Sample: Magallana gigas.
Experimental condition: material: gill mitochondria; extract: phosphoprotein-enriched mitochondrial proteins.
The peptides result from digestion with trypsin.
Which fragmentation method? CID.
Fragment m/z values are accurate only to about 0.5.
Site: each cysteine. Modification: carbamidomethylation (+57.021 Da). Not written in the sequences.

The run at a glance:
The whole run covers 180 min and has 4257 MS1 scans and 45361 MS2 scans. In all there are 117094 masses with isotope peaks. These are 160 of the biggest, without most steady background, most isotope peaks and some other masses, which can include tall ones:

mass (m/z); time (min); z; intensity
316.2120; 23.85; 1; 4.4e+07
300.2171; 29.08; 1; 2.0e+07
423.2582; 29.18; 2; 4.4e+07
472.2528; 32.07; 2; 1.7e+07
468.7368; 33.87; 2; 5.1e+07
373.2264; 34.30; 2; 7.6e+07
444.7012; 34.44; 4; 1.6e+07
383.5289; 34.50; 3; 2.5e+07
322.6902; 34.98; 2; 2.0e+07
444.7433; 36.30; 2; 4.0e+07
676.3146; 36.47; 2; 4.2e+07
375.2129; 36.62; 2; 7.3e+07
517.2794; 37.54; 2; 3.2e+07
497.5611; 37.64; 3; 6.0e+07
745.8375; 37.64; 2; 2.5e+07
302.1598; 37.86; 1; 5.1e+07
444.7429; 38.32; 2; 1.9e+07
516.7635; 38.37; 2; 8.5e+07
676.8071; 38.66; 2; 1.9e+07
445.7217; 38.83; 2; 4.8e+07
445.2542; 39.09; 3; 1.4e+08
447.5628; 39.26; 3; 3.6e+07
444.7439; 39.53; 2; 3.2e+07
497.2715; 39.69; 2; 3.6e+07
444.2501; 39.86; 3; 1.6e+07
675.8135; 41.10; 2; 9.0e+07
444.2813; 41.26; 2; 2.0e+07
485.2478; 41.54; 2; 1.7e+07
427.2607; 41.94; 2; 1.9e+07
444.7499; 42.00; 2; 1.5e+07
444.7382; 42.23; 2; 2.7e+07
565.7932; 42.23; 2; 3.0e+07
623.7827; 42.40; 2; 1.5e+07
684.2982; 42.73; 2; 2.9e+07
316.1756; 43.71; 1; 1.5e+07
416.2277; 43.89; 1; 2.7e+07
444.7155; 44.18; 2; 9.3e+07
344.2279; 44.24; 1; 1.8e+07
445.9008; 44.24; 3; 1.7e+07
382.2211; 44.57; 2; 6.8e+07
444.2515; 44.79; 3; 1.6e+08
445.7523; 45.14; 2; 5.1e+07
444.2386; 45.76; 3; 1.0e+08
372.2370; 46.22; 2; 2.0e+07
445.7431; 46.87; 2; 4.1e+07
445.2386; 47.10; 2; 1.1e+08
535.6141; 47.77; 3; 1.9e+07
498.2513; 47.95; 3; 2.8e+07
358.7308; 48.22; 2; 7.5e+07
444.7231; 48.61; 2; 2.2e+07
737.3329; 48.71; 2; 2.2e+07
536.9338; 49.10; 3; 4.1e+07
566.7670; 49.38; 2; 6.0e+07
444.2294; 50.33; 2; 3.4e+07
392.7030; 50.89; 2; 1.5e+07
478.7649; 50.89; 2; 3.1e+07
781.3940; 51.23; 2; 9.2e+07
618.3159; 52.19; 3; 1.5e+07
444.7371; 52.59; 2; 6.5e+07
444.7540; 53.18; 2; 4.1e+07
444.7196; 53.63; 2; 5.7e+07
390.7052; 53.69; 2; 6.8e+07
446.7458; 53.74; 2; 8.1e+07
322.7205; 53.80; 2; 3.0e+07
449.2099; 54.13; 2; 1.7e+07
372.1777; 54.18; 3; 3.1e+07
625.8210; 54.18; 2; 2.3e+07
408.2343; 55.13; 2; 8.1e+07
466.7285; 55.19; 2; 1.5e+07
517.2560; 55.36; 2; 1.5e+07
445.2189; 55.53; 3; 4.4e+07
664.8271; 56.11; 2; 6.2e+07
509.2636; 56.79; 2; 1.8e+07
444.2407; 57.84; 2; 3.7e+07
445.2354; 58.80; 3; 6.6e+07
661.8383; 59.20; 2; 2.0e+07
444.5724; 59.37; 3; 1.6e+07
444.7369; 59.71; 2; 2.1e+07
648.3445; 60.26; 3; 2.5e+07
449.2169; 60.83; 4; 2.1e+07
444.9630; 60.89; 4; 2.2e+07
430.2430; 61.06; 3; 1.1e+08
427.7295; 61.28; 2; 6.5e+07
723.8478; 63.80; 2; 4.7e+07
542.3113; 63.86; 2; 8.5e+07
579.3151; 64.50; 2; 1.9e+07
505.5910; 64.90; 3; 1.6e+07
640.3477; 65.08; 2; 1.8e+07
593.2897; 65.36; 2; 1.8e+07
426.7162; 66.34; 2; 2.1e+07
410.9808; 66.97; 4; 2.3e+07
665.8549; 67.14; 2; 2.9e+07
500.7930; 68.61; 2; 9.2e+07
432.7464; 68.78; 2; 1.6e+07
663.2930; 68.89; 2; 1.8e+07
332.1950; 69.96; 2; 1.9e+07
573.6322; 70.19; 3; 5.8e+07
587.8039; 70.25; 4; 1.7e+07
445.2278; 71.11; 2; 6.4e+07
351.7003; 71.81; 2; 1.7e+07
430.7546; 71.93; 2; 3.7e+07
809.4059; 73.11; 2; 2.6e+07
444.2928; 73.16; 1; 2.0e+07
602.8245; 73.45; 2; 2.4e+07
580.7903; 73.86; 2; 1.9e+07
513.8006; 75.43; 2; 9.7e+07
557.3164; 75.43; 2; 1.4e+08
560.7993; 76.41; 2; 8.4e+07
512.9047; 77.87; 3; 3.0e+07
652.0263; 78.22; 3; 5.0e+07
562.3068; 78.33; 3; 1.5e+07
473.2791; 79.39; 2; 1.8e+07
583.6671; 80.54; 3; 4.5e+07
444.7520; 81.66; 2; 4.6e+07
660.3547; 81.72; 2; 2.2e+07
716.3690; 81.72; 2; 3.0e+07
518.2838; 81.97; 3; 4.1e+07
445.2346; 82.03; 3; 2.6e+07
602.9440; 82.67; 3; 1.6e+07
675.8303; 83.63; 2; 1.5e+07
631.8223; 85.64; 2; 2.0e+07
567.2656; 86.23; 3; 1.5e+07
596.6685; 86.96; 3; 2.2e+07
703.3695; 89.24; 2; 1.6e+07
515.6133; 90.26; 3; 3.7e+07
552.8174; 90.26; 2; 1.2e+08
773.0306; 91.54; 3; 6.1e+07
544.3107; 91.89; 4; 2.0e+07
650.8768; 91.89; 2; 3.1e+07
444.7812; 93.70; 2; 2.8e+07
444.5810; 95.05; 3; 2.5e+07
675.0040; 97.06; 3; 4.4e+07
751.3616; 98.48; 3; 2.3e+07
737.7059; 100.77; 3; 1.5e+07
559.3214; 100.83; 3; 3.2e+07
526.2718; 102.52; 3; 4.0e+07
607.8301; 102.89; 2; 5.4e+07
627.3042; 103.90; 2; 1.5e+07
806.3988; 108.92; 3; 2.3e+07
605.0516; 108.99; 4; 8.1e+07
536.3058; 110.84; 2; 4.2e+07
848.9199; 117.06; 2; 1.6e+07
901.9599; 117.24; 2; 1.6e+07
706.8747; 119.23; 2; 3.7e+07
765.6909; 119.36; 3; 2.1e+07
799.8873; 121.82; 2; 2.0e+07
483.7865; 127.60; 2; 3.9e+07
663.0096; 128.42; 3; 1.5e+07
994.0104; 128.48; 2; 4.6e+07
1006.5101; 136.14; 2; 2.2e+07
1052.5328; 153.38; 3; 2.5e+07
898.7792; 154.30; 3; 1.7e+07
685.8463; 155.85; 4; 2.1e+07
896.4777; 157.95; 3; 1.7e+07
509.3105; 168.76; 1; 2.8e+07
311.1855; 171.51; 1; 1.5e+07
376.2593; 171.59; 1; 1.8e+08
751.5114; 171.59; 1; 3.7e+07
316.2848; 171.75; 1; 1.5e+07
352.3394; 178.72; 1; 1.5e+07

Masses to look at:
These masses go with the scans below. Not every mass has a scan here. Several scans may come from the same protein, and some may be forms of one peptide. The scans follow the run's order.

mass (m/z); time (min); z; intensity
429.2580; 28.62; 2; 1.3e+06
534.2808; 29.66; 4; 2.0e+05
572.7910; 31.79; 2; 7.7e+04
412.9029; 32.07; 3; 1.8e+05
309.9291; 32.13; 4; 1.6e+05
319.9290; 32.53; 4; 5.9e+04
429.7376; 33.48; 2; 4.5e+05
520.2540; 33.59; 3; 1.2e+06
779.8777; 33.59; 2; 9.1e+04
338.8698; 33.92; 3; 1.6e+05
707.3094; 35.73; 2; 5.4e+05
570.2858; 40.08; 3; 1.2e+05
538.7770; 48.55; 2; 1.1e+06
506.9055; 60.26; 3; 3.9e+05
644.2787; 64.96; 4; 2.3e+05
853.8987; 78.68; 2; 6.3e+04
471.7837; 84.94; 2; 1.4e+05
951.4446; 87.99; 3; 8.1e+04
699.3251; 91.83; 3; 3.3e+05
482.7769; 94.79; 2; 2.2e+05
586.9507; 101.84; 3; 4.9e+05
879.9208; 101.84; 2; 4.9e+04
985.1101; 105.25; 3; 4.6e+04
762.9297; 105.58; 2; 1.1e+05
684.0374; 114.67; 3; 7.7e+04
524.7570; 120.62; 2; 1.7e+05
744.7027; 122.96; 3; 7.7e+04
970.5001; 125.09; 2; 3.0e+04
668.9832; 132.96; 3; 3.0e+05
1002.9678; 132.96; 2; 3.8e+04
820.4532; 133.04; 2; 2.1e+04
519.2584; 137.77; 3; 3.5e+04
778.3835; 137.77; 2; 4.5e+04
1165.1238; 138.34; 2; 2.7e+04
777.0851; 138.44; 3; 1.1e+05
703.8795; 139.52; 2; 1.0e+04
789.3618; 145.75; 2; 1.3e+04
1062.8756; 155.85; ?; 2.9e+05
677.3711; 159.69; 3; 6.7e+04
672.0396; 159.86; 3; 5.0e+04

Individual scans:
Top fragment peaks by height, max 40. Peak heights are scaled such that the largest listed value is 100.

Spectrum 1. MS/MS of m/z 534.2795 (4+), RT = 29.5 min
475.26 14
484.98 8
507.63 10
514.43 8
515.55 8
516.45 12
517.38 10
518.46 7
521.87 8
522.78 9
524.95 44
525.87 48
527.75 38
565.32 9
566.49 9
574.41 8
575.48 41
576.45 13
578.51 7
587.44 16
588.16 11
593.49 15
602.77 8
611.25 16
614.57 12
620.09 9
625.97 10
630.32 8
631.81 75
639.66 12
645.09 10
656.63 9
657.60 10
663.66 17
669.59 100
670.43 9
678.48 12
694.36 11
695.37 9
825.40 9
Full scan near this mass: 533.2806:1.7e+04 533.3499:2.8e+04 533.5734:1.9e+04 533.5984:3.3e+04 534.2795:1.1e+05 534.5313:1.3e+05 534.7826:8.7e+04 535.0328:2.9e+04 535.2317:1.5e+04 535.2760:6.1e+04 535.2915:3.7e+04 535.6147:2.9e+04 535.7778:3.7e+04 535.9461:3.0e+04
Fragment ions: 565.32 y5+, 694.36 y6+, 575.48 y10++, 825.40 y14++, 631.81 y16+++, 669.59 y17+++, 656.63 b11++, 578.51 b14+++, 630.32 y11-H2O++, 639.66 y11++ or b16+++
Likeliest peptide: KIDQENEKPTKEEYAIAK
Confidence: almost certain

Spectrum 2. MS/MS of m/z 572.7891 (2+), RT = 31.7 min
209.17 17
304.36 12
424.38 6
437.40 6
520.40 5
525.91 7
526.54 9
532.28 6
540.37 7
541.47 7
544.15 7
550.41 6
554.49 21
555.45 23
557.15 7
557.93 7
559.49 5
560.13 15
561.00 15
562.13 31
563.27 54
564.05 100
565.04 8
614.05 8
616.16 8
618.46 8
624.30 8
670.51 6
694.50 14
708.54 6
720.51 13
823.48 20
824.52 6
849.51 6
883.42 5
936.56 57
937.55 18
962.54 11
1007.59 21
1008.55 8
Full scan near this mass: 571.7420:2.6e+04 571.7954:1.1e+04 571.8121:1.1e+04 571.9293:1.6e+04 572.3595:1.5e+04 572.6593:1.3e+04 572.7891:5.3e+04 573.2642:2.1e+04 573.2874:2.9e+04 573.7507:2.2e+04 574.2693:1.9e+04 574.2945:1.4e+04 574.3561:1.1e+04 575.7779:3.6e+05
Fragment ions: 437.40 y3+, 694.50 y5+, 823.48 y6+, 936.56 y7+, 1007.59 y8+, 209.17 b2+, 708.54 b6+, 304.36 b3-H2O+, 564.05 precursor-H2O++, 824.52 y6+ M+1, 937.55 y7+ M+1, 1008.55 y8+ M+1
Likeliest peptide: HALEQEVYR
Confidence: almost certain

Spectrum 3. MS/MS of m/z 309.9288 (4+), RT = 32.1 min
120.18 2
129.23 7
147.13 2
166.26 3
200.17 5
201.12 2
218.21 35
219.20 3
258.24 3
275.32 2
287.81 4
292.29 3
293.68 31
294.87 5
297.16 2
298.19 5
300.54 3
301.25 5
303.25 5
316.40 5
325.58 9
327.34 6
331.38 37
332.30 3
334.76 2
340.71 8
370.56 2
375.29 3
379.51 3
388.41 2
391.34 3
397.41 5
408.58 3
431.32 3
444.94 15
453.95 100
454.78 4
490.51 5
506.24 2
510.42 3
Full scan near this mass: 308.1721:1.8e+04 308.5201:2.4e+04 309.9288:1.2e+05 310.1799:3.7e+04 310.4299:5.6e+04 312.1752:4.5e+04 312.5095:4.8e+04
Fragment ions: 147.13 y1+, 218.21 y2+, 331.38 y3+, 258.24 b2+, 453.95 b7++, 444.94 b7-H2O++
Likeliest peptide: TRYDKELLAK
Confidence: almost certain

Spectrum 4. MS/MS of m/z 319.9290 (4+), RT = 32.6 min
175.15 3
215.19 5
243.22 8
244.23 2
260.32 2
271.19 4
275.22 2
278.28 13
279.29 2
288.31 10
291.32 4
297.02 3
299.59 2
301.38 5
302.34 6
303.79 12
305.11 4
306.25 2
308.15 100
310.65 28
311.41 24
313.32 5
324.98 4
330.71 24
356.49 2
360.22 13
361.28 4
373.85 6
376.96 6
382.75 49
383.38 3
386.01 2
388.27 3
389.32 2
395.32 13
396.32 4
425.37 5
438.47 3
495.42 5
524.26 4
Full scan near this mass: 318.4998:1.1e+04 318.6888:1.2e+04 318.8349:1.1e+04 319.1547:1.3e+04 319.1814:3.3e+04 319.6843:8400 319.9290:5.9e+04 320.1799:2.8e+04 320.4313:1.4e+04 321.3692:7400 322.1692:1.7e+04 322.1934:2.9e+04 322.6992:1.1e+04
Fragment ions: 175.15 y1+, 425.37 y3+, 288.31 y2+ or b2+, 330.71 y8+++ or b8+++, 382.75 y6++ or y9+++
Likeliest peptide: MRPQEPIHLR
Confidence: highly likely

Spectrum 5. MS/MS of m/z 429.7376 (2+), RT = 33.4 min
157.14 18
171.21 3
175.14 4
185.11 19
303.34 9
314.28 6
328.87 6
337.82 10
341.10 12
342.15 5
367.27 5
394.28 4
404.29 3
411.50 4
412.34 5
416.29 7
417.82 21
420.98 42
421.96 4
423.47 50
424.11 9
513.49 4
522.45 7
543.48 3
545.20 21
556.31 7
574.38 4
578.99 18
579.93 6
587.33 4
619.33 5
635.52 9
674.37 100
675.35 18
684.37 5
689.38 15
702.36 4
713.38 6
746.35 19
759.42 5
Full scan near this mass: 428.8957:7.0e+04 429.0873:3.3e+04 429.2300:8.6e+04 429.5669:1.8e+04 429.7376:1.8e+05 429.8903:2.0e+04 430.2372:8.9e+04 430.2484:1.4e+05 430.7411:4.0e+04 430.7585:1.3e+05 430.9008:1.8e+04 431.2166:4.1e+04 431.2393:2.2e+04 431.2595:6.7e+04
Fragment ions: 175.14 y1+, 303.34 y2+, 416.29 y3+, 545.20 y4+, 674.37 y5+, 337.82 y5++, 394.28 y6++, 185.11 b2+, 314.28 b3+, 556.31 b5+, 684.37 b6+, 157.14 a2+ or y1-H2O+, 420.98 precursor-H2O++, 675.35 y5+ M+1
Likeliest peptide: AIEELQR
Confidence: more likely than not
Not ruled out: ALEELQR (less likely)

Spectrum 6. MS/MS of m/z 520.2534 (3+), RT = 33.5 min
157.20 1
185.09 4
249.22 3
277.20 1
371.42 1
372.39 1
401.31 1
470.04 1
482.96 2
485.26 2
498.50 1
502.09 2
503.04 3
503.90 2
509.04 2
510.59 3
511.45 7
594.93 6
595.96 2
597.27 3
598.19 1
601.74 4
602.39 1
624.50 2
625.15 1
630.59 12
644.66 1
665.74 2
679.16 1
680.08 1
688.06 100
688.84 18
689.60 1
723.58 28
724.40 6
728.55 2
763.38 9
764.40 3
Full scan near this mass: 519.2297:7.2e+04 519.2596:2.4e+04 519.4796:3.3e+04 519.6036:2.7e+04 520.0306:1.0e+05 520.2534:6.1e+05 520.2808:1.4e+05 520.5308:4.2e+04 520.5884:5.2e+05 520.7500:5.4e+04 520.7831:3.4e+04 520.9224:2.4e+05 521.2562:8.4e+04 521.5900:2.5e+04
Fragment ions: 594.93 y9++, 688.06 y11++, 723.58 y12++, 185.09 b2+
Likeliest peptide: LAGELHQEQENYK
Confidence: almost certain

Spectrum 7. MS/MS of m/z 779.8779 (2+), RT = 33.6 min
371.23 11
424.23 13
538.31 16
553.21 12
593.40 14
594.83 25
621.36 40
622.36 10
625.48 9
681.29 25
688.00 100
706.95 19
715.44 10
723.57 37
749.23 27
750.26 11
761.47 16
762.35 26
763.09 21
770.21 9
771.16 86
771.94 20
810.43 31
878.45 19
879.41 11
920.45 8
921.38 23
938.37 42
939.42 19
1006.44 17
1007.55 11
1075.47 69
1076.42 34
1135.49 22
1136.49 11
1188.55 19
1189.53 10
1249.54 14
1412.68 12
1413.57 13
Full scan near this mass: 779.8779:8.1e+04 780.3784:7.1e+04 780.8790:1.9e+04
The same neutral mass as scan 6, at another charge and at about the same time. The peaks in common include scan 6's y9++, y11++ and y12++.
Fragment ions: 424.23 y3+, 553.21 y4+, 681.29 y5+, 810.43 y6+, 938.37 y7+, 1075.47 y8+, 538.31 y8++, 1188.55 y9+, 594.83 y9++, 688.00 y11++, 723.57 y12++, 371.23 b4+, 621.36 b6+, 749.23 b7+, 878.45 b8+, 1006.44 b9+, 1135.49 b10+, 1249.54 b11+, 625.48 b11++, 1412.68 b12+, 706.95 b12++, 920.45 y7-H2O+, 921.38 y7-NH3+, 771.16 precursor-H2O++, 622.36 b6+ M+1, 750.26 b7+ M+1, 879.41 b8+ M+1, 939.42 y7+ M+1, 1007.55 b9+ M+1, 1076.42 y8+ M+1, 1136.49 b10+ M+1, 1189.53 y9+ M+1, 1413.57 b12+ M+1
Likeliest peptide: LAGELHQEQENYK
Confidence: almost certain

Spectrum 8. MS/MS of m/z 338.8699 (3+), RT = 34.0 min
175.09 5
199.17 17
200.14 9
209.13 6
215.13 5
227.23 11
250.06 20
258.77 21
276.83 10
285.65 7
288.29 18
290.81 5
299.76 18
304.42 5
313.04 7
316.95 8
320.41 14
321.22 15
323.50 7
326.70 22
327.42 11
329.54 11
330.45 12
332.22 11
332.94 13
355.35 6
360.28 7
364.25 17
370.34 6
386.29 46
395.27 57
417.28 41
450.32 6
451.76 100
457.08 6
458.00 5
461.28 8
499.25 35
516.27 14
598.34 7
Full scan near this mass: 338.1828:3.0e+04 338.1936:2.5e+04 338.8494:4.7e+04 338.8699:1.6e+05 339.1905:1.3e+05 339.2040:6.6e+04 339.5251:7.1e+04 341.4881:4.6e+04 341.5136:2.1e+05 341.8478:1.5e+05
Fragment ions: 175.09 y1+, 288.29 y2+, 417.28 y3+, 209.13 y3++, 516.27 y4+, 258.77 y4++, 370.34 b3+, 499.25 b4+, 598.34 b5+, 299.76 b5++, 364.25 b6++, 332.94 precursor-H2O+++
Likeliest peptide: KQLEVEIR
Confidence: highly likely

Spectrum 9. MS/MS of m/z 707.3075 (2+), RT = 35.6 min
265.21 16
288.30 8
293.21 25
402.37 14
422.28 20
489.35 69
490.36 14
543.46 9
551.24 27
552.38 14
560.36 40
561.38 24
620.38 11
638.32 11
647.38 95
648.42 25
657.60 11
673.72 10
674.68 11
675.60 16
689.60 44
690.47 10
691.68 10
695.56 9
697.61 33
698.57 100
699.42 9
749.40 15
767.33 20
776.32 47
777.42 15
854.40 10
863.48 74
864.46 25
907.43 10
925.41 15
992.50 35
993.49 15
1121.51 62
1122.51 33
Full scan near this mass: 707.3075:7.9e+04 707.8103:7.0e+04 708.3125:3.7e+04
Fragment ions: 288.30 y2+, 402.37 y3+, 489.35 y4+, 560.36 y5+, 647.38 y6+, 776.32 y7+, 863.48 y8+, 992.50 y9+, 1121.51 y10+, 293.21 b2+, 422.28 b3+, 551.24 b4+, 638.32 b5+, 767.33 b6+, 854.40 b7+, 925.41 b8+, 749.40 b6-H2O+, 907.43 b8-H2O+, 265.21 a2+, 698.57 precursor-H2O++, 490.36 y4+ M+1, 648.42 y6+ M+1, 777.42 y7+ M+1, 864.46 y8+ M+1, 993.49 y9+ M+1, 1122.51 y10+ M+1
Likeliest peptide: YEEESESASNLR
Confidence: almost certain

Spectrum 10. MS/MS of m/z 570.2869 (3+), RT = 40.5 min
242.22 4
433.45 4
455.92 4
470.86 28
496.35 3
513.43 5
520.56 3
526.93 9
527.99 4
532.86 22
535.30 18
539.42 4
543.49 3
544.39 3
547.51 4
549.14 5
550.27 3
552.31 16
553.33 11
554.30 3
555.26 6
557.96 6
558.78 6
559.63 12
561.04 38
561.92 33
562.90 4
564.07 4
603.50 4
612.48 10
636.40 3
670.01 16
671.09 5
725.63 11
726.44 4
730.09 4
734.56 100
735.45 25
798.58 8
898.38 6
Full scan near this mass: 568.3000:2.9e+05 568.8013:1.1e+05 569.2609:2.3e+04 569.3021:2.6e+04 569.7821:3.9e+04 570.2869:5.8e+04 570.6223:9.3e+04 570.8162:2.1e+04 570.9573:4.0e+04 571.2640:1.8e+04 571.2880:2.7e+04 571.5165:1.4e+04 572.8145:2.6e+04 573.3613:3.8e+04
Fragment ions: none made
Likeliest peptide: unidentified

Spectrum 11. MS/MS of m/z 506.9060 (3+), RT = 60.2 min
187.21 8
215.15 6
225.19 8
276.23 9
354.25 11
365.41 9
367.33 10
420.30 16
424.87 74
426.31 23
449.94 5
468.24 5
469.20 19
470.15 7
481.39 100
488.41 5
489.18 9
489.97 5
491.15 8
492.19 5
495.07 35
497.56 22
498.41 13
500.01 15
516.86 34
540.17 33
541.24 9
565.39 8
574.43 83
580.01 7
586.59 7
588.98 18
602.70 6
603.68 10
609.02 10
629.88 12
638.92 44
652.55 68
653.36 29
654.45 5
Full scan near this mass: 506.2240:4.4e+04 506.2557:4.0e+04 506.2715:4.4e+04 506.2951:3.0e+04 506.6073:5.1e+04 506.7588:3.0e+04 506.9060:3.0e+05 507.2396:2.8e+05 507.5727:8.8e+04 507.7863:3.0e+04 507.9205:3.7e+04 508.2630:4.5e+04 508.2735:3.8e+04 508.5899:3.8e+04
Fragment ions: 276.23 y2+, 367.33 y6++, 424.87 y7++, 481.39 y8++, 516.86 y9++, 574.43 y10++, 638.92 y11++, 426.31 y11+++, 225.19 b2-H2O+, 354.25 b3-H2O+, 469.20 b4-H2O+, 540.17 b5-H2O+, 215.15 a2+, 470.15 b4-H2O+ M+1, 541.24 b5-H2O+ M+1
Likeliest peptide: ELEDALDGERDTR
Confidence: almost certain

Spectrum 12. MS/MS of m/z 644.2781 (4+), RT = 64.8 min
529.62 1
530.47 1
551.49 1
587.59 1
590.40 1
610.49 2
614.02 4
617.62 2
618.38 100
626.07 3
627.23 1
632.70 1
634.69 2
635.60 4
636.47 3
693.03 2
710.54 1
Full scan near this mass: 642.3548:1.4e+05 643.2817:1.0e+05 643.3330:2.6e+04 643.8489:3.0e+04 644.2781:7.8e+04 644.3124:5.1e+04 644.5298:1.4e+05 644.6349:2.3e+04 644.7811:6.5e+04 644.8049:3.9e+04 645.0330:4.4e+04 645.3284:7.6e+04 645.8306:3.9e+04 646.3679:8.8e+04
Fragment ions: none made
Likeliest peptide: unidentified

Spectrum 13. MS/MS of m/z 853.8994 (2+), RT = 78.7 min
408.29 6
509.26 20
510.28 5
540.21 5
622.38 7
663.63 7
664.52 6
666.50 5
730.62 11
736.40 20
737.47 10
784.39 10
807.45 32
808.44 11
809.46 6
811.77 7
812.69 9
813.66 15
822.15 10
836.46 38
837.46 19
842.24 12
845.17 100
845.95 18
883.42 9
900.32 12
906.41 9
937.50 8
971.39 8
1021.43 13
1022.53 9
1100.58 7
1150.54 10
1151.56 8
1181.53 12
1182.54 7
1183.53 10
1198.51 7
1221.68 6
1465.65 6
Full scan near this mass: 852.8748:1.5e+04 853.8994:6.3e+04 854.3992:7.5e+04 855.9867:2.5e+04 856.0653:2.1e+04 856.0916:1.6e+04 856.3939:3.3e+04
Fragment ions: 408.29 y3+, 509.26 y4+, 622.38 y5+, 736.40 y6+, 807.45 y7+, 906.41 y8+, 1021.43 y9+, 1150.54 y10+, 1221.68 y11+, 1465.65 y13+, 900.32 b8+, 971.39 b9+, 1198.51 b11+, 540.21 b5-NH3+, 883.42 b8-NH3+, 1181.53 b11-NH3+, 845.17 precursor-H2O++, 510.28 y4+ M+1, 737.47 y6+ M+1, 808.44 y7+ M+1, 1022.53 y9+ M+1, 1151.56 y10+ M+1, 1182.54 b11-NH3+ M+1
Likeliest peptide: QIDEAEDVANLTM[+15.9949]NK
Confidence: almost certain

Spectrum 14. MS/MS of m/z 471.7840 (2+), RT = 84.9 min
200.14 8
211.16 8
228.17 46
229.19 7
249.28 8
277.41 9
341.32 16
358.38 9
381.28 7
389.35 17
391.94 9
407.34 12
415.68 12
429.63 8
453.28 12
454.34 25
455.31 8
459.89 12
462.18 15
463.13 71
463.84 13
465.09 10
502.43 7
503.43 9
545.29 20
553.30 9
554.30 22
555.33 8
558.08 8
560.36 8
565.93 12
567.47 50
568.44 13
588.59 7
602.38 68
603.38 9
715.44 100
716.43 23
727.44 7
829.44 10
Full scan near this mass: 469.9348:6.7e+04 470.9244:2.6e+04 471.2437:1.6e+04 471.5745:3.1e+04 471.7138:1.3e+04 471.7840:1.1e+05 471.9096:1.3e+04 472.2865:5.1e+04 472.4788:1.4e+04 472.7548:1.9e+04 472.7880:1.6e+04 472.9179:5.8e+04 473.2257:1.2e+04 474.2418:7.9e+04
Fragment ions: 389.35 y3+, 545.29 y5+, 602.38 y6+, 715.44 y7+, 358.38 y7++, 829.44 y8+, 228.17 b2+, 341.32 b3+, 455.31 b5+, 554.30 b6+, 211.16 b2-NH3+, 381.28 b4-NH3+, 200.14 a2+, 463.13 precursor-H2O++, 555.33 b6+ M+1, 603.38 y6+ M+1, 716.43 y7+ M+1
Likeliest peptide: LNLGGVELK
Confidence: almost certain

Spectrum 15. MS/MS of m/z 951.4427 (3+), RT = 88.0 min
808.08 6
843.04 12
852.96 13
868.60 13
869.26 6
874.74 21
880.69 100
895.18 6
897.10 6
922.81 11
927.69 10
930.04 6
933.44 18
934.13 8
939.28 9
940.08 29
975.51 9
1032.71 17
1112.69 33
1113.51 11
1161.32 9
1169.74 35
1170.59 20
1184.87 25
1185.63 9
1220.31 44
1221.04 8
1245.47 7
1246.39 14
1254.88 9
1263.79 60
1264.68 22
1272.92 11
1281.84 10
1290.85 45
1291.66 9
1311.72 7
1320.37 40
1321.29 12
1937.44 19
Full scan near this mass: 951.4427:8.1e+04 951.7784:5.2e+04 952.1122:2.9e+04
Fragment ions: 852.96 y15++, 940.08 y17++, 975.51 y18++, 1032.71 y19++, 1169.74 y21++, 1220.31 y22++, 1263.79 y23++, 843.04 y23+++, 1320.37 y24++, 880.69 y24+++, 1290.85 b24++, 1281.84 b24-H2O++, 1112.69 y20++ or y10+, 1254.88 y23-H2O++ or y23-NH3++
Likeliest peptide: VILSTNCNASSSDYINASTITDHDPR picked at isotope +1
Confidence: more likely than not
Not ruled out: VILSTN[+0.9840]CNASSSDYINASTITDHDPR (less likely); VILSTNCN[+0.9840]ASSSDYINASTITDHDPR (less likely)

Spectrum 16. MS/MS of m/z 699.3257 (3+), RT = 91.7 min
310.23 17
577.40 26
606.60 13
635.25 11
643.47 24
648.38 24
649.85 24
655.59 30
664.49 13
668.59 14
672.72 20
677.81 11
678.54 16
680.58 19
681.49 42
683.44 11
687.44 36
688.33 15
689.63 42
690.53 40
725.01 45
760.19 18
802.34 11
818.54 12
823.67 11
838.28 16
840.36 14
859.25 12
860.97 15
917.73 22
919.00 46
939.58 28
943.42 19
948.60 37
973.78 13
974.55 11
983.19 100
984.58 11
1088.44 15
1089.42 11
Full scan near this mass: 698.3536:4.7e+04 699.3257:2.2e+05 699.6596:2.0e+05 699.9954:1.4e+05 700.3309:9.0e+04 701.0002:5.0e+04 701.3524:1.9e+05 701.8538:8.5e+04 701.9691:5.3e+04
Fragment ions: 648.38 y6+, 840.36 y16++, 948.60 y18++, 643.47 b6+, 943.42 b10+, 668.59 b13++, 725.01 b14++, 919.00 b18++, 983.19 b19++, 939.58 y18-H2O++, 577.40 y5+ or y10++
Likeliest peptide: TVESPEGN[+0.9840]GAYDNLATDTKL
Confidence: more likely than not

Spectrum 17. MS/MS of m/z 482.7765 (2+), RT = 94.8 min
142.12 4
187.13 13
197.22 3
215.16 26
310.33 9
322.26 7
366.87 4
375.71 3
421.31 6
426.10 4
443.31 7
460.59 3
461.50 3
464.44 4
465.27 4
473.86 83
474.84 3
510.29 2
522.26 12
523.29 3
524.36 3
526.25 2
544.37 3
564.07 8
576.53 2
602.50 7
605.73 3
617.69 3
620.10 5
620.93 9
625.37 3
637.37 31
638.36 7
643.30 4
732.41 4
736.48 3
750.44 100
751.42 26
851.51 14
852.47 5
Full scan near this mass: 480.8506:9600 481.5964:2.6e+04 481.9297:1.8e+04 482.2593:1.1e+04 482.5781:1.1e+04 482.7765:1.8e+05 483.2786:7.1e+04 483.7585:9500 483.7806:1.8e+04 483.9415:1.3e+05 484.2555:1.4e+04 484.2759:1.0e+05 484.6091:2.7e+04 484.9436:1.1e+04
Fragment ions: 322.26 y2+, 421.31 y3+, 522.26 y4+, 637.37 y5+, 750.44 y6+, 375.71 y6++, 851.51 y7+, 215.16 b2+, 443.31 b4+, 544.37 b5+, 643.30 b6+, 732.41 y6-H2O+, 197.22 b2-H2O+, 526.25 b5-H2O+, 625.37 b6-H2O+, 187.13 a2+, 310.33 b3-H2O+ or y5-H2O++, 473.86 precursor-H2O++, 523.29 y4+ M+1, 638.36 y5+ M+1, 751.42 y6+ M+1, 852.47 y7+ M+1
Likeliest peptide: ITLDTVFR
Confidence: almost certain

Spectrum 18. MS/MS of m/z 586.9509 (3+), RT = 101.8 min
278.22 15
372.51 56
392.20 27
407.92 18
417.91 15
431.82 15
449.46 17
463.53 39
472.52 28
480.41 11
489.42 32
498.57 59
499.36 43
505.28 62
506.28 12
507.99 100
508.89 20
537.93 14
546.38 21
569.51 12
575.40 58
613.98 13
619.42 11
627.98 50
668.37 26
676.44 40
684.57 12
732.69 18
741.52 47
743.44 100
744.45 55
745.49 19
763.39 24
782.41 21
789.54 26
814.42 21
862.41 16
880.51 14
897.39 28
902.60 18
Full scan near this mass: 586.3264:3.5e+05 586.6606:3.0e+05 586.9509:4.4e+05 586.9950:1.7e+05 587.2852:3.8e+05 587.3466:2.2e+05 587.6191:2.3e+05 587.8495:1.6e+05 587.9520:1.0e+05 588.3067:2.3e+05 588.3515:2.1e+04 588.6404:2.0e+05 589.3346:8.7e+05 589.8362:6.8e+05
Fragment ions: 278.22 y2+, 392.20 y3+, 505.28 y4+, 668.37 y5+, 782.41 y6+, 897.39 y7+, 449.46 y7++, 498.57 y8++, 763.39 b6+, 862.41 b7+, 431.82 b7++, 489.42 b8++, 546.38 b9++, 627.98 b10++, 684.57 b11++, 480.41 b8-H2O++, 741.52 y12++ or b12++, 506.28 y4+ M+1
Likeliest peptide: NYKLEDVDNYLNMK
Confidence: almost certain

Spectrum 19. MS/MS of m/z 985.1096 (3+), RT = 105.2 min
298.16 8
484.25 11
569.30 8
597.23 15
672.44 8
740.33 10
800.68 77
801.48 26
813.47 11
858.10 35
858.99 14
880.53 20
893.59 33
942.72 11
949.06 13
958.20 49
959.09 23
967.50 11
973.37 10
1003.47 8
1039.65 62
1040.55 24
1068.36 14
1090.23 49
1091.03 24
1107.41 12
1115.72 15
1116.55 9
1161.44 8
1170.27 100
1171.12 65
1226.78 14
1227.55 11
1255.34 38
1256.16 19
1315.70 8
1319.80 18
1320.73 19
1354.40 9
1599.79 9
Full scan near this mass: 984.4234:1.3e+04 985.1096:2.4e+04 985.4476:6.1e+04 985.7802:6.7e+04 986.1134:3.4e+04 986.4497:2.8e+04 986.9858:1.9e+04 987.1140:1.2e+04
Fragment ions: 672.44 y6+, 1599.79 y15+, 800.68 y15++, 858.10 y16++, 893.59 y17++, 958.20 y18++, 1039.65 y19++, 1090.23 y20++, 1170.27 y21++, 1226.78 y22++, 1255.34 y23++, 1319.80 y24++, 1354.40 b11+, 949.06 y18-H2O++, 298.16 b2-H2O+, 484.25 b4-H2O+, 597.23 b5-H2O+
Likeliest peptide: EWEGLCTYEADPSNTDIANDAANIRK
Confidence: highly likely

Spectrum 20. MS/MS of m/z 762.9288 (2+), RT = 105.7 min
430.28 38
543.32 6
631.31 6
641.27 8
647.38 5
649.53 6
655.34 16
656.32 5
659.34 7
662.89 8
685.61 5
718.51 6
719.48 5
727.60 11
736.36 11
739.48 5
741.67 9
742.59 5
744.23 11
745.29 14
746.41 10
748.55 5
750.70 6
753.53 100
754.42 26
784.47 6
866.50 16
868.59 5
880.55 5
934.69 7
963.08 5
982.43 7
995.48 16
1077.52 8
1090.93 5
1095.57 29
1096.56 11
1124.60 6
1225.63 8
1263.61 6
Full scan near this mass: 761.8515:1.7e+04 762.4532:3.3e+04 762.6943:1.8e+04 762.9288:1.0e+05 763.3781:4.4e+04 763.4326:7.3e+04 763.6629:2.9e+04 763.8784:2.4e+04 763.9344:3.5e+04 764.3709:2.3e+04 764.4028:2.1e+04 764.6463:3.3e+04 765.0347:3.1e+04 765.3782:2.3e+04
Fragment ions: 430.28 y4+, 543.32 y5+, 656.32 y6+, 753.53 y7+, 866.50 y8+, 995.48 y9+, 1124.60 y10+, 1225.63 y11+, 662.89 y12++, 659.34 b6+, 982.43 b9+, 1095.57 b10+, 736.36 y7-NH3+, 641.27 b6-H2O+, 1077.52 b10-H2O+, 631.31 a6+, 1096.56 b10+ M+1
Likeliest peptide: VTVTEEIPLLPGEK
Confidence: almost certain

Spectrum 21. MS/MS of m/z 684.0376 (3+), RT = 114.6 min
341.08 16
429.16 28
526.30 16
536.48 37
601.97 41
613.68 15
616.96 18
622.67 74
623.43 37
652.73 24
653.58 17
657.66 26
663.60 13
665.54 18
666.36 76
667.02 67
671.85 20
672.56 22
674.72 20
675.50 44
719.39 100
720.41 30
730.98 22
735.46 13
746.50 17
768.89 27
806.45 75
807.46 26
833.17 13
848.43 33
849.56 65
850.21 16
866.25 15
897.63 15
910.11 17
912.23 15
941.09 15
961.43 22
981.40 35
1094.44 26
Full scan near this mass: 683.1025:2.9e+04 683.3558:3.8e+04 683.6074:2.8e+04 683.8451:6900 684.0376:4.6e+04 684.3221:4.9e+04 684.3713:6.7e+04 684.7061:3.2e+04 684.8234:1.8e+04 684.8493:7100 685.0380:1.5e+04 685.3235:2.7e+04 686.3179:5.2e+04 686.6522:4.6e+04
Fragment ions: 719.39 y7+, 848.43 y8+, 961.43 y9+, 622.67 y12++, 672.56 y13++, 806.45 b7+, 601.97 b11++, 666.36 b12++, 910.11 b17++, 663.60 y13-H2O++, 536.48 b10-H2O++, 720.41 y7+ M+1, 807.46 b7+ M+1
Likeliest peptide: VHVEEIVPSVIEPSFGVGR
Confidence: highly likely

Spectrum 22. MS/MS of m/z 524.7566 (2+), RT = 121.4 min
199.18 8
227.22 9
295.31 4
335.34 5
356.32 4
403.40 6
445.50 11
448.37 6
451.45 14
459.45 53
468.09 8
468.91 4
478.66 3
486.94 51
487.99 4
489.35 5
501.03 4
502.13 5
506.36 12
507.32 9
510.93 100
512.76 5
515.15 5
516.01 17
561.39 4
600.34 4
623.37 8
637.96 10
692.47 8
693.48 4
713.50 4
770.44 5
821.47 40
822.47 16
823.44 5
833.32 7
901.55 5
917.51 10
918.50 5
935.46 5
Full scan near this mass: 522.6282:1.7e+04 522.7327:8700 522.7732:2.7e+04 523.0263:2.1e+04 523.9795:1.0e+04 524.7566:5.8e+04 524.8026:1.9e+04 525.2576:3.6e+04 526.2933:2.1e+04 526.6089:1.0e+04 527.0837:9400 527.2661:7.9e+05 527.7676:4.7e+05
Fragment ions: none made
Likeliest peptide: not identified

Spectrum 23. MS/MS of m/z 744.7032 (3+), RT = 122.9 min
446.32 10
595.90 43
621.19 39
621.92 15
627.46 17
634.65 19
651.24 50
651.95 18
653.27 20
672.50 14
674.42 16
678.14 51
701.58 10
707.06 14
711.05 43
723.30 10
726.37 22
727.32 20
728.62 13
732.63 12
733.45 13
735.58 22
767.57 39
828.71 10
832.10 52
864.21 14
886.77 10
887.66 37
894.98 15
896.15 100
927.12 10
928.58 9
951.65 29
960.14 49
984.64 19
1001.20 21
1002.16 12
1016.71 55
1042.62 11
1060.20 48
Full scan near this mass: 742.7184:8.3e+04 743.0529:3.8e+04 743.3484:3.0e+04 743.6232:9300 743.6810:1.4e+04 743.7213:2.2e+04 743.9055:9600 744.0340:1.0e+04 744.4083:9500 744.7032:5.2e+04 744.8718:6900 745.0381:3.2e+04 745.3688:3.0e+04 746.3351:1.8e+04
Fragment ions: 446.32 y4+, 674.42 y6+, 595.90 y10++, 653.27 y11++, 711.05 y12++, 767.57 y13++, 832.10 y14++, 896.15 y15++, 960.14 y16++, 1016.71 y17++, 678.14 y17+++, 1060.20 y18++, 1042.62 b9+, 723.30 b12++
Likeliest peptide: ISLQQELDDCRSLLDAAER
Confidence: almost certain

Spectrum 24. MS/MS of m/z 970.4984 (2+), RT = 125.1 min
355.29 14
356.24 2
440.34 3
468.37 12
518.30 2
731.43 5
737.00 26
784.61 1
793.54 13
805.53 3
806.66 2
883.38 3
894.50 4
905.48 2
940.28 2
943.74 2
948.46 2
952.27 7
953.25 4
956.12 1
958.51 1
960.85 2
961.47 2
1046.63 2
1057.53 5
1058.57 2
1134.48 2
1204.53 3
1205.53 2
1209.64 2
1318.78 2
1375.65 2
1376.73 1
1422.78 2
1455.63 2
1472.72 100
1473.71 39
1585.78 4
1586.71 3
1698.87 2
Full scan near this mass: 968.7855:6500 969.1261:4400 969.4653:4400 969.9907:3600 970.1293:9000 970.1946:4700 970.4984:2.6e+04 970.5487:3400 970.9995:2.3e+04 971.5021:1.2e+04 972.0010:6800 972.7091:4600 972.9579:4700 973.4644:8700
Fragment ions: 518.30 y4+, 731.43 y6+, 894.50 y7+, 1057.53 y8+, 1204.53 y9+, 1375.65 y11+, 1472.72 y12+, 737.00 y12++, 1585.78 y13+, 793.54 y13++, 1698.87 y14+, 355.29 b3+, 468.37 b4+, 883.38 b8+, 1046.63 b9+, 1209.64 b10+, 1422.78 b12+, 440.34 a4+, 961.47 precursor-H2O++, 356.24 b3+ M+1, 1058.57 y8+ M+1, 1205.53 y9+ M+1, 1376.73 y11+ M+1, 1473.71 y12+ M+1, 1586.71 y13+ M+1
Likeliest peptide: LQIIPGNFYYNVDEVR
Confidence: almost certain

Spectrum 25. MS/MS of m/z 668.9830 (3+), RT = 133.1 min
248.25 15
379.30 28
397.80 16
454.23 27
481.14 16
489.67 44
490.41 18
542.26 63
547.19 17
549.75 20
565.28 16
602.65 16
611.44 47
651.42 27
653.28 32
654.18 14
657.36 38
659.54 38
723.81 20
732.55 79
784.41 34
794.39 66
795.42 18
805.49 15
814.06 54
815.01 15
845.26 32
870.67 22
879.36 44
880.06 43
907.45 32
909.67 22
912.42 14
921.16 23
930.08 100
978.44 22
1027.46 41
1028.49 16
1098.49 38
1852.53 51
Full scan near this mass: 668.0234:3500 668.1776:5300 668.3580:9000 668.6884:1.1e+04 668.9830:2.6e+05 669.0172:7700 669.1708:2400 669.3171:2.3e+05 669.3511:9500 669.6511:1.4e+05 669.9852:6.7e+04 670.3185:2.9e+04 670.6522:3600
Fragment ions: 248.25 y2+, 379.30 y3+, 542.26 y4+, 784.41 y6+, 912.42 y7+, 1027.46 y8+, 1098.49 y9+, 549.75 y9++, 565.28 b5+, 794.39 b7+, 397.80 b7++, 907.45 b8+, 454.23 b8++, 978.44 b9+, 489.67 b9++, 611.44 b11++, 732.55 b13++, 814.06 b14++, 879.36 b15++, 930.08 b16++, 653.28 y5-H2O+, 921.16 b16-H2O++, 651.42 a6+, 481.14 b9-H2O++ or b9-NH3++, 547.19 b10++ or b5-H2O+, 602.65 b11-H2O++ or b11-NH3++, 723.81 b13-NH3++ or b13-H2O++, 870.67 y15++ or b15-H2O++, 654.18 y5-H2O+ M+1, 795.42 b7+ M+1, 1028.49 y8+ M+1
Likeliest peptide: HQDALNDLADQLEYMTK
Confidence: almost certain

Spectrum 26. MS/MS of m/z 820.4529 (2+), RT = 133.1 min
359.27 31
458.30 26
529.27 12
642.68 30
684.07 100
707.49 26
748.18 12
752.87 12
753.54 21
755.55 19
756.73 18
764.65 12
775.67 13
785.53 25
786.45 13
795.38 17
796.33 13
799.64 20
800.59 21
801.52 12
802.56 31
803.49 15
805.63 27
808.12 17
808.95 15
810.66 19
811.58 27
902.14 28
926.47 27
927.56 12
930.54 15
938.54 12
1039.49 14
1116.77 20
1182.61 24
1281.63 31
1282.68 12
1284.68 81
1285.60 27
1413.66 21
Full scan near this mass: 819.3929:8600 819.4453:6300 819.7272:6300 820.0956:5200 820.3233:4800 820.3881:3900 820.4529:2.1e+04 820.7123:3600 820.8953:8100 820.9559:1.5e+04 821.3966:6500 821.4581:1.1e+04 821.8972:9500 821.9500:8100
Fragment ions: 359.27 y3+, 458.30 y4+, 529.27 y5+, 755.55 y7+, 1284.68 y12+, 1413.66 y13+, 707.49 y13++, 1182.61 b11+, 1281.63 b12+, 642.68 y6+ or y12++, 811.58 precursor-H2O++, 1282.68 b12+ M+1, 1285.60 y12+ M+1
Likeliest peptide: LIEPSDMVLLAVPDK
Confidence: almost certain

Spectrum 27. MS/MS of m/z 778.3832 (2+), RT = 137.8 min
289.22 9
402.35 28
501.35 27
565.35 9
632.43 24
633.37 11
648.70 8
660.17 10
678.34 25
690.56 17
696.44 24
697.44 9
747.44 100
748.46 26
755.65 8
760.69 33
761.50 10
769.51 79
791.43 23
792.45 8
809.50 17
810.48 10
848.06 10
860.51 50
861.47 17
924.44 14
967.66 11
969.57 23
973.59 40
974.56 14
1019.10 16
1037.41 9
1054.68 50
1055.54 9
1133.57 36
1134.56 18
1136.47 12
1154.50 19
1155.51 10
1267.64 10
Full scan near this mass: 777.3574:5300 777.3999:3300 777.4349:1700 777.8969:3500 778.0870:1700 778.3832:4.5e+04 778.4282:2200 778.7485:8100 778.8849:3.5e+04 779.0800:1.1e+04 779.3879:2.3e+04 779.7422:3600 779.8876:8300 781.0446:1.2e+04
Fragment ions: 289.22 y2+, 402.35 y3+, 501.35 y4+, 632.43 y5+, 747.44 y6+, 860.51 y7+, 973.59 y8+, 1133.57 y9+, 648.70 y10++, 696.44 b6+, 809.50 b7+, 924.44 b8+, 1055.54 b9+, 1154.50 b10+, 1267.64 b11+, 690.56 y11-H2O++, 565.35 b5-H2O+, 678.34 b6-H2O+, 791.43 b7-H2O+, 1037.41 b9-H2O+, 1136.47 b10-H2O+, 769.51 precursor-H2O++, 633.37 y5+ M+1, 697.44 b6+ M+1, 748.46 y6+ M+1, 792.45 b7-H2O+ M+1, 810.48 b7+ M+1, 861.47 y7+ M+1, 974.56 y8+ M+1, 1134.56 y9+ M+1, 1155.51 b10+ M+1
Likeliest peptide: TGTYCLIDMVLNR
Confidence: almost certain

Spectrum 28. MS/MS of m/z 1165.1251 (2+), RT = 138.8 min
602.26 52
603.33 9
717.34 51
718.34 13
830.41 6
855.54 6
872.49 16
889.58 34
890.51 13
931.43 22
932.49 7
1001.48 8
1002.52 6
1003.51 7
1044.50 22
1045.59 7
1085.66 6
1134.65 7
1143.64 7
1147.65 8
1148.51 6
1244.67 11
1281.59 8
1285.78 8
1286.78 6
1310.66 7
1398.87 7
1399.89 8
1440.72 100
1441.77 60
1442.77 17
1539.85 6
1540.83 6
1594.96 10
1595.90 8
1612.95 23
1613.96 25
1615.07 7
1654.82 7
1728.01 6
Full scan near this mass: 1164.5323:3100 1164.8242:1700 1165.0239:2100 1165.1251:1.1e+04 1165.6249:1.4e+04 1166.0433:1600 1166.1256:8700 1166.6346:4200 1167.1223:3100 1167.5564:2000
Fragment ions: 602.26 y5+, 717.34 y6+, 830.41 y7+, 931.43 y8+, 1044.50 y9+, 1143.64 y10+, 1244.67 y11+, 1440.72 y13+, 1539.85 y14+, 889.58 b8+, 1085.66 b10+, 1285.78 b12+, 1398.87 b13+, 1612.95 b15+, 1728.01 b16+, 872.49 b8-NH3+, 1594.96 b15-H2O+, 603.33 y5+ M+1, 718.34 y6+ M+1, 890.51 b8+ M+1, 932.49 y8+ M+1, 1045.59 y9+ M+1, 1286.78 b12+ M+1, 1441.77 y13+ M+1, 1540.83 y14+ M+1, 1613.96 b15+ M+1
Likeliest peptide: ALSQLYNVPVTVLTIDPDQSR
Confidence: highly likely

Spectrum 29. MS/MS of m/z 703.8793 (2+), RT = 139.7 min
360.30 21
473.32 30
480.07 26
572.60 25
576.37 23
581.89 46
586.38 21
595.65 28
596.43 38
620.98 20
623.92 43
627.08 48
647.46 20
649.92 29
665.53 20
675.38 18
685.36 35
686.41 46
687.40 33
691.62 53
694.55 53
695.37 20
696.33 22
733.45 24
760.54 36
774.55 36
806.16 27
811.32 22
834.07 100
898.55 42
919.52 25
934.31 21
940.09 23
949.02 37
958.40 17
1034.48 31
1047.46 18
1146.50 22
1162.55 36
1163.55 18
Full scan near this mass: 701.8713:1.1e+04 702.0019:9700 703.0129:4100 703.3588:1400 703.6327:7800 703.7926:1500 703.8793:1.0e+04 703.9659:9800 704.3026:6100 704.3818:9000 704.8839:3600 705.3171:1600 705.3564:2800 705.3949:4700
Fragment ions: 360.30 y3+, 473.32 y4+, 586.38 y5+, 733.45 y6+, 919.52 y7+, 1034.48 y8+, 1162.55 y9+, 581.89 y9++, 647.46 y10++, 934.31 b7+, 1047.46 b8+, 1146.50 b9+, 694.55 precursor-H2O++, 1163.55 y9+ M+1
Likeliest peptide: LMQDWFLLVNK
Confidence: almost certain

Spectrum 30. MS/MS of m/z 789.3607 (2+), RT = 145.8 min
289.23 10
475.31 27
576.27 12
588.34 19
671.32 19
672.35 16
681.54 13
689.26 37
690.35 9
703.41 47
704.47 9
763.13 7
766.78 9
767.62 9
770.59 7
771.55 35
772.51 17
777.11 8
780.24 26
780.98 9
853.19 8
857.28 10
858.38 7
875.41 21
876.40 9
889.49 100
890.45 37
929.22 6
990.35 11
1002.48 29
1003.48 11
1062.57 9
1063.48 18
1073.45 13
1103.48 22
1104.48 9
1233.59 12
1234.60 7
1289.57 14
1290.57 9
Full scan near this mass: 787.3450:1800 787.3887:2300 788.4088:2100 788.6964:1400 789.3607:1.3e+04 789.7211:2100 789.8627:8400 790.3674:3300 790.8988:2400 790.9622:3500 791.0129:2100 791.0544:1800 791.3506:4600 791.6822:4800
Fragment ions: 289.23 y2+, 475.31 y3+, 588.34 y4+, 703.41 y5+, 889.49 y6+, 1002.48 y7+, 1073.45 y8+, 1233.59 y9+, 681.54 y10++, 576.27 b5+, 689.26 b6+, 875.41 b7+, 990.35 b8+, 1103.48 b9+, 1289.57 b10+, 671.32 b6-H2O+, 857.28 b7-H2O+, 780.24 precursor-H2O++, 690.35 b6+ M+1, 704.47 y5+ M+1, 876.40 b7+ M+1, 890.45 y6+ M+1, 1003.48 y7+ M+1, 1104.48 b9+ M+1, 1234.60 y9+ M+1, 1290.57 b10+ M+1
Likeliest peptide: DTQCAIWDLWNR
Confidence: almost certain

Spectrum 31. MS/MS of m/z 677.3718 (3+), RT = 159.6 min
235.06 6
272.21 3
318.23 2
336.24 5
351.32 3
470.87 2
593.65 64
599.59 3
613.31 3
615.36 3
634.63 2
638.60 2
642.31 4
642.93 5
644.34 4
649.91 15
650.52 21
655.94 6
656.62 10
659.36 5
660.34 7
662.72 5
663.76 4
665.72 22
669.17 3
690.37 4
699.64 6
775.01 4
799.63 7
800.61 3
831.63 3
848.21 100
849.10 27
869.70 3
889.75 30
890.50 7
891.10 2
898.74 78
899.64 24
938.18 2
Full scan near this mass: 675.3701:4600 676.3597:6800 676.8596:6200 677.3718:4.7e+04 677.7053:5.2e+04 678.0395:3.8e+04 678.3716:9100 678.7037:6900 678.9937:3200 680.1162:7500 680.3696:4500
Fragment ions: 351.32 y3+, 470.87 y8++, 699.64 y13++, 799.63 y15++, 848.21 y16++, 898.74 y17++, 235.06 b2+, 336.24 b3+, 889.75 y17-H2O++, 593.65 y17-H2O+++, 615.36 b6-H2O+
Likeliest peptide: SM[+15.9949]TPSLASAVEHLLLIFGK
Confidence: highly likely

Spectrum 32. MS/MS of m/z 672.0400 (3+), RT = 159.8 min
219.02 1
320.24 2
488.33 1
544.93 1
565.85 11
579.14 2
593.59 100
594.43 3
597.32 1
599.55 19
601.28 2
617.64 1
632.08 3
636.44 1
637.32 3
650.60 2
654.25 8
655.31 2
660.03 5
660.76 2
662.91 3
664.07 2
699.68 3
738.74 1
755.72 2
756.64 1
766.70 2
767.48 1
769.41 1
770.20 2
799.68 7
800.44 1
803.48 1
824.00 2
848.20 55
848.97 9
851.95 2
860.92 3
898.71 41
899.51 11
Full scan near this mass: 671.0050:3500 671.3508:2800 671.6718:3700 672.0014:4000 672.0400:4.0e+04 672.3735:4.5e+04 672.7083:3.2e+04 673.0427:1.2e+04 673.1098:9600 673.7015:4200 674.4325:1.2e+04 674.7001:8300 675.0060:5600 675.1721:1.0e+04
Compared with scan 31, the neutral mass is about 16.00 Da lighter. Recurring here: scan 31's y13++, y15++, y16++ and y17++. Shifted by that mass: that scan's b3+ to 320.24.
Fragment ions: 699.68 y13++, 799.68 y15++, 848.20 y16++, 565.85 y16+++, 898.71 y17++, 599.55 y17+++, 320.24 b3+, 662.91 b13++, 593.59 y17-H2O+++, 654.25 b13-H2O++ or b13-NH3++
Likeliest peptide: SMTPSLASAVEHLLLIFGK
Confidence: highly likely

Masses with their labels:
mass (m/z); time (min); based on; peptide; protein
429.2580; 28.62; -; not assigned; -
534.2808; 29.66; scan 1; KIDQENEKPTKEEYAIAK; Translocation protein SEC62 (A0A8W8JUI0)
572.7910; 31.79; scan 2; HALEQEVYR; Paramyosin (K1QTC1)
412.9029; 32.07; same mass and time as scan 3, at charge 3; TRYDKELLAK; Paramyosin (K1QTC1)
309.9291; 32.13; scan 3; TRYDKELLAK; Paramyosin (K1QTC1)
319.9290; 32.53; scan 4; MRPQEPIHLR; phosphatidylinositol-3,5-bisphosphate 3-phosphatase (A0A8W8LHR9)
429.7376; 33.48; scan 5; AIEELQR (I or L uncertain); Paramyosin (K1QTC1)
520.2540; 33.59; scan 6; LAGELHQEQENYK; Paramyosin (K1QTC1)
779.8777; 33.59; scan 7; LAGELHQEQENYK; Paramyosin (K1QTC1)
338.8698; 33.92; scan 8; KQLEVEIR; Paramyosin (K1QTC1)
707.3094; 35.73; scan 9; YEEESESASNLR; Paramyosin (K1QTC1)
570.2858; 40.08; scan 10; not assigned; -
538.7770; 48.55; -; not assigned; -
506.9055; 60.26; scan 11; ELEDALDGERDTR; Paramyosin (K1QTC1)
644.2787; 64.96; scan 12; not assigned; -
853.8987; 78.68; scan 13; QIDEAEDVANLTM[+15.9949]NK; a variant or close relative of Paramyosin (K1QTC1)
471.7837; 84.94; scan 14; LNLGGVELK; Glycosyl hydrolase family 31 C-terminal domain-containing protein (A0A8W8HYX6)
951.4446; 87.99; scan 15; VILSTNCNASSSDYINASTITDHDPR picked at isotope +1 (modification uncertain); Receptor-type tyrosine-protein phosphatase N2 (K1QUM1)
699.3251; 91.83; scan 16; TVESPEGN[+0.9840]GAYDNLATDTKL (uncertain); Ig-like domain-containing protein (A0A8W8KRN5), if the peptide is right
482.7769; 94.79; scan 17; ITLDTVFR; Band 7 domain-containing protein (A0A8W8HWV7)
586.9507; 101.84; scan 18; NYKLEDVDNYLNMK; Ig-like domain-containing protein (A0A8W8KRN5)
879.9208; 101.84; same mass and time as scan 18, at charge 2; NYKLEDVDNYLNMK; Ig-like domain-containing protein (A0A8W8KRN5)
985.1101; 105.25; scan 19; EWEGLCTYEADPSNTDIANDAANIRK; Receptor-type tyrosine-protein phosphatase N2 (K1QUM1)
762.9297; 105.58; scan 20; VTVTEEIPLLPGEK; phosphatidylinositol-3,5-bisphosphate 3-phosphatase (A0A8W8LHR9)
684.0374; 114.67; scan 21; VHVEEIVPSVIEPSFGVGR; Glycine--tRNA ligase (K1QBV3)
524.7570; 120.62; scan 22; not assigned; -
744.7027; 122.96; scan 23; ISLQQELDDCRSLLDAAER; Paramyosin (K1QTC1)
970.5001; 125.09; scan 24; LQIIPGNFYYNVDEVR; Band 7 domain-containing protein (A0A8W8IFK1)
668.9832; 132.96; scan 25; HQDALNDLADQLEYMTK; Paramyosin (K1QTC1)
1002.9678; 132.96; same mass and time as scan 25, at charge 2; HQDALNDLADQLEYMTK; Paramyosin (K1QTC1)
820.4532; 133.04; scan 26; LIEPSDMVLLAVPDK; EH domain-binding protein 1 (A0A8W8ID40)
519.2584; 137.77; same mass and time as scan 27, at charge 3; TGTYCLIDMVLNR; Receptor-type tyrosine-protein phosphatase N2 (K1QUM1)
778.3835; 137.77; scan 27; TGTYCLIDMVLNR; Receptor-type tyrosine-protein phosphatase N2 (K1QUM1)
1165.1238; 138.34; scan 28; ALSQLYNVPVTVLTIDPDQSR; OTU domain-containing protein 6B (K1RM73)
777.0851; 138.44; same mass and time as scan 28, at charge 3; ALSQLYNVPVTVLTIDPDQSR; OTU domain-containing protein 6B (K1RM73)
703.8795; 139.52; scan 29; LMQDWFLLVNK; EH domain-binding protein 1 (A0A8W8ID40)
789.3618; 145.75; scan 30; DTQCAIWDLWNR; Glycosyl hydrolase family 31 C-terminal domain-containing protein (A0A8W8HYX6)
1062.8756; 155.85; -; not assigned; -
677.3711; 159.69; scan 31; SM[+15.9949]TPSLASAVEHLLLIFGK; Uncharacterized protein (A0A8W8KR02)
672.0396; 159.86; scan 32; SMTPSLASAVEHLLLIFGK; Uncharacterized protein (A0A8W8KR02)

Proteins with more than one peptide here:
- Scans 2, 3, 5, 6, 7, 8, 9, 11, 13, 23 and 25: 10 peptides of Paramyosin (CGI_10001653, K1QTC1, Magallana gigas) or of its close relatives.
- Scans 4 and 20: 2 peptides of phosphatidylinositol-3,5-bisphosphate 3-phosphatase (A0A8W8LHR9, Magallana gigas). These scans cover residues 66-79 and 585-594 of its 650 residues.
- Scans 14 and 30: 2 peptides of Glycosyl hydrolase family 31 C-terminal domain-containing protein (A0A8W8HYX6, Magallana gigas). These scans cover residues 150-158 and 452-463 of its 746 residues.
- Scans 15, 19 and 27: 3 peptides of Receptor-type tyrosine-protein phosphatase N2 (CGI_10018007, K1QUM1, Magallana gigas). These scans cover residues 742-767, 781-806 and 946-958 of its 1009 residues.
- Scans 26 and 29: 2 peptides of EH domain-binding protein 1 (A0A8W8ID40, Magallana gigas). These scans cover residues 477-491 and 976-986 of its 1102 residues.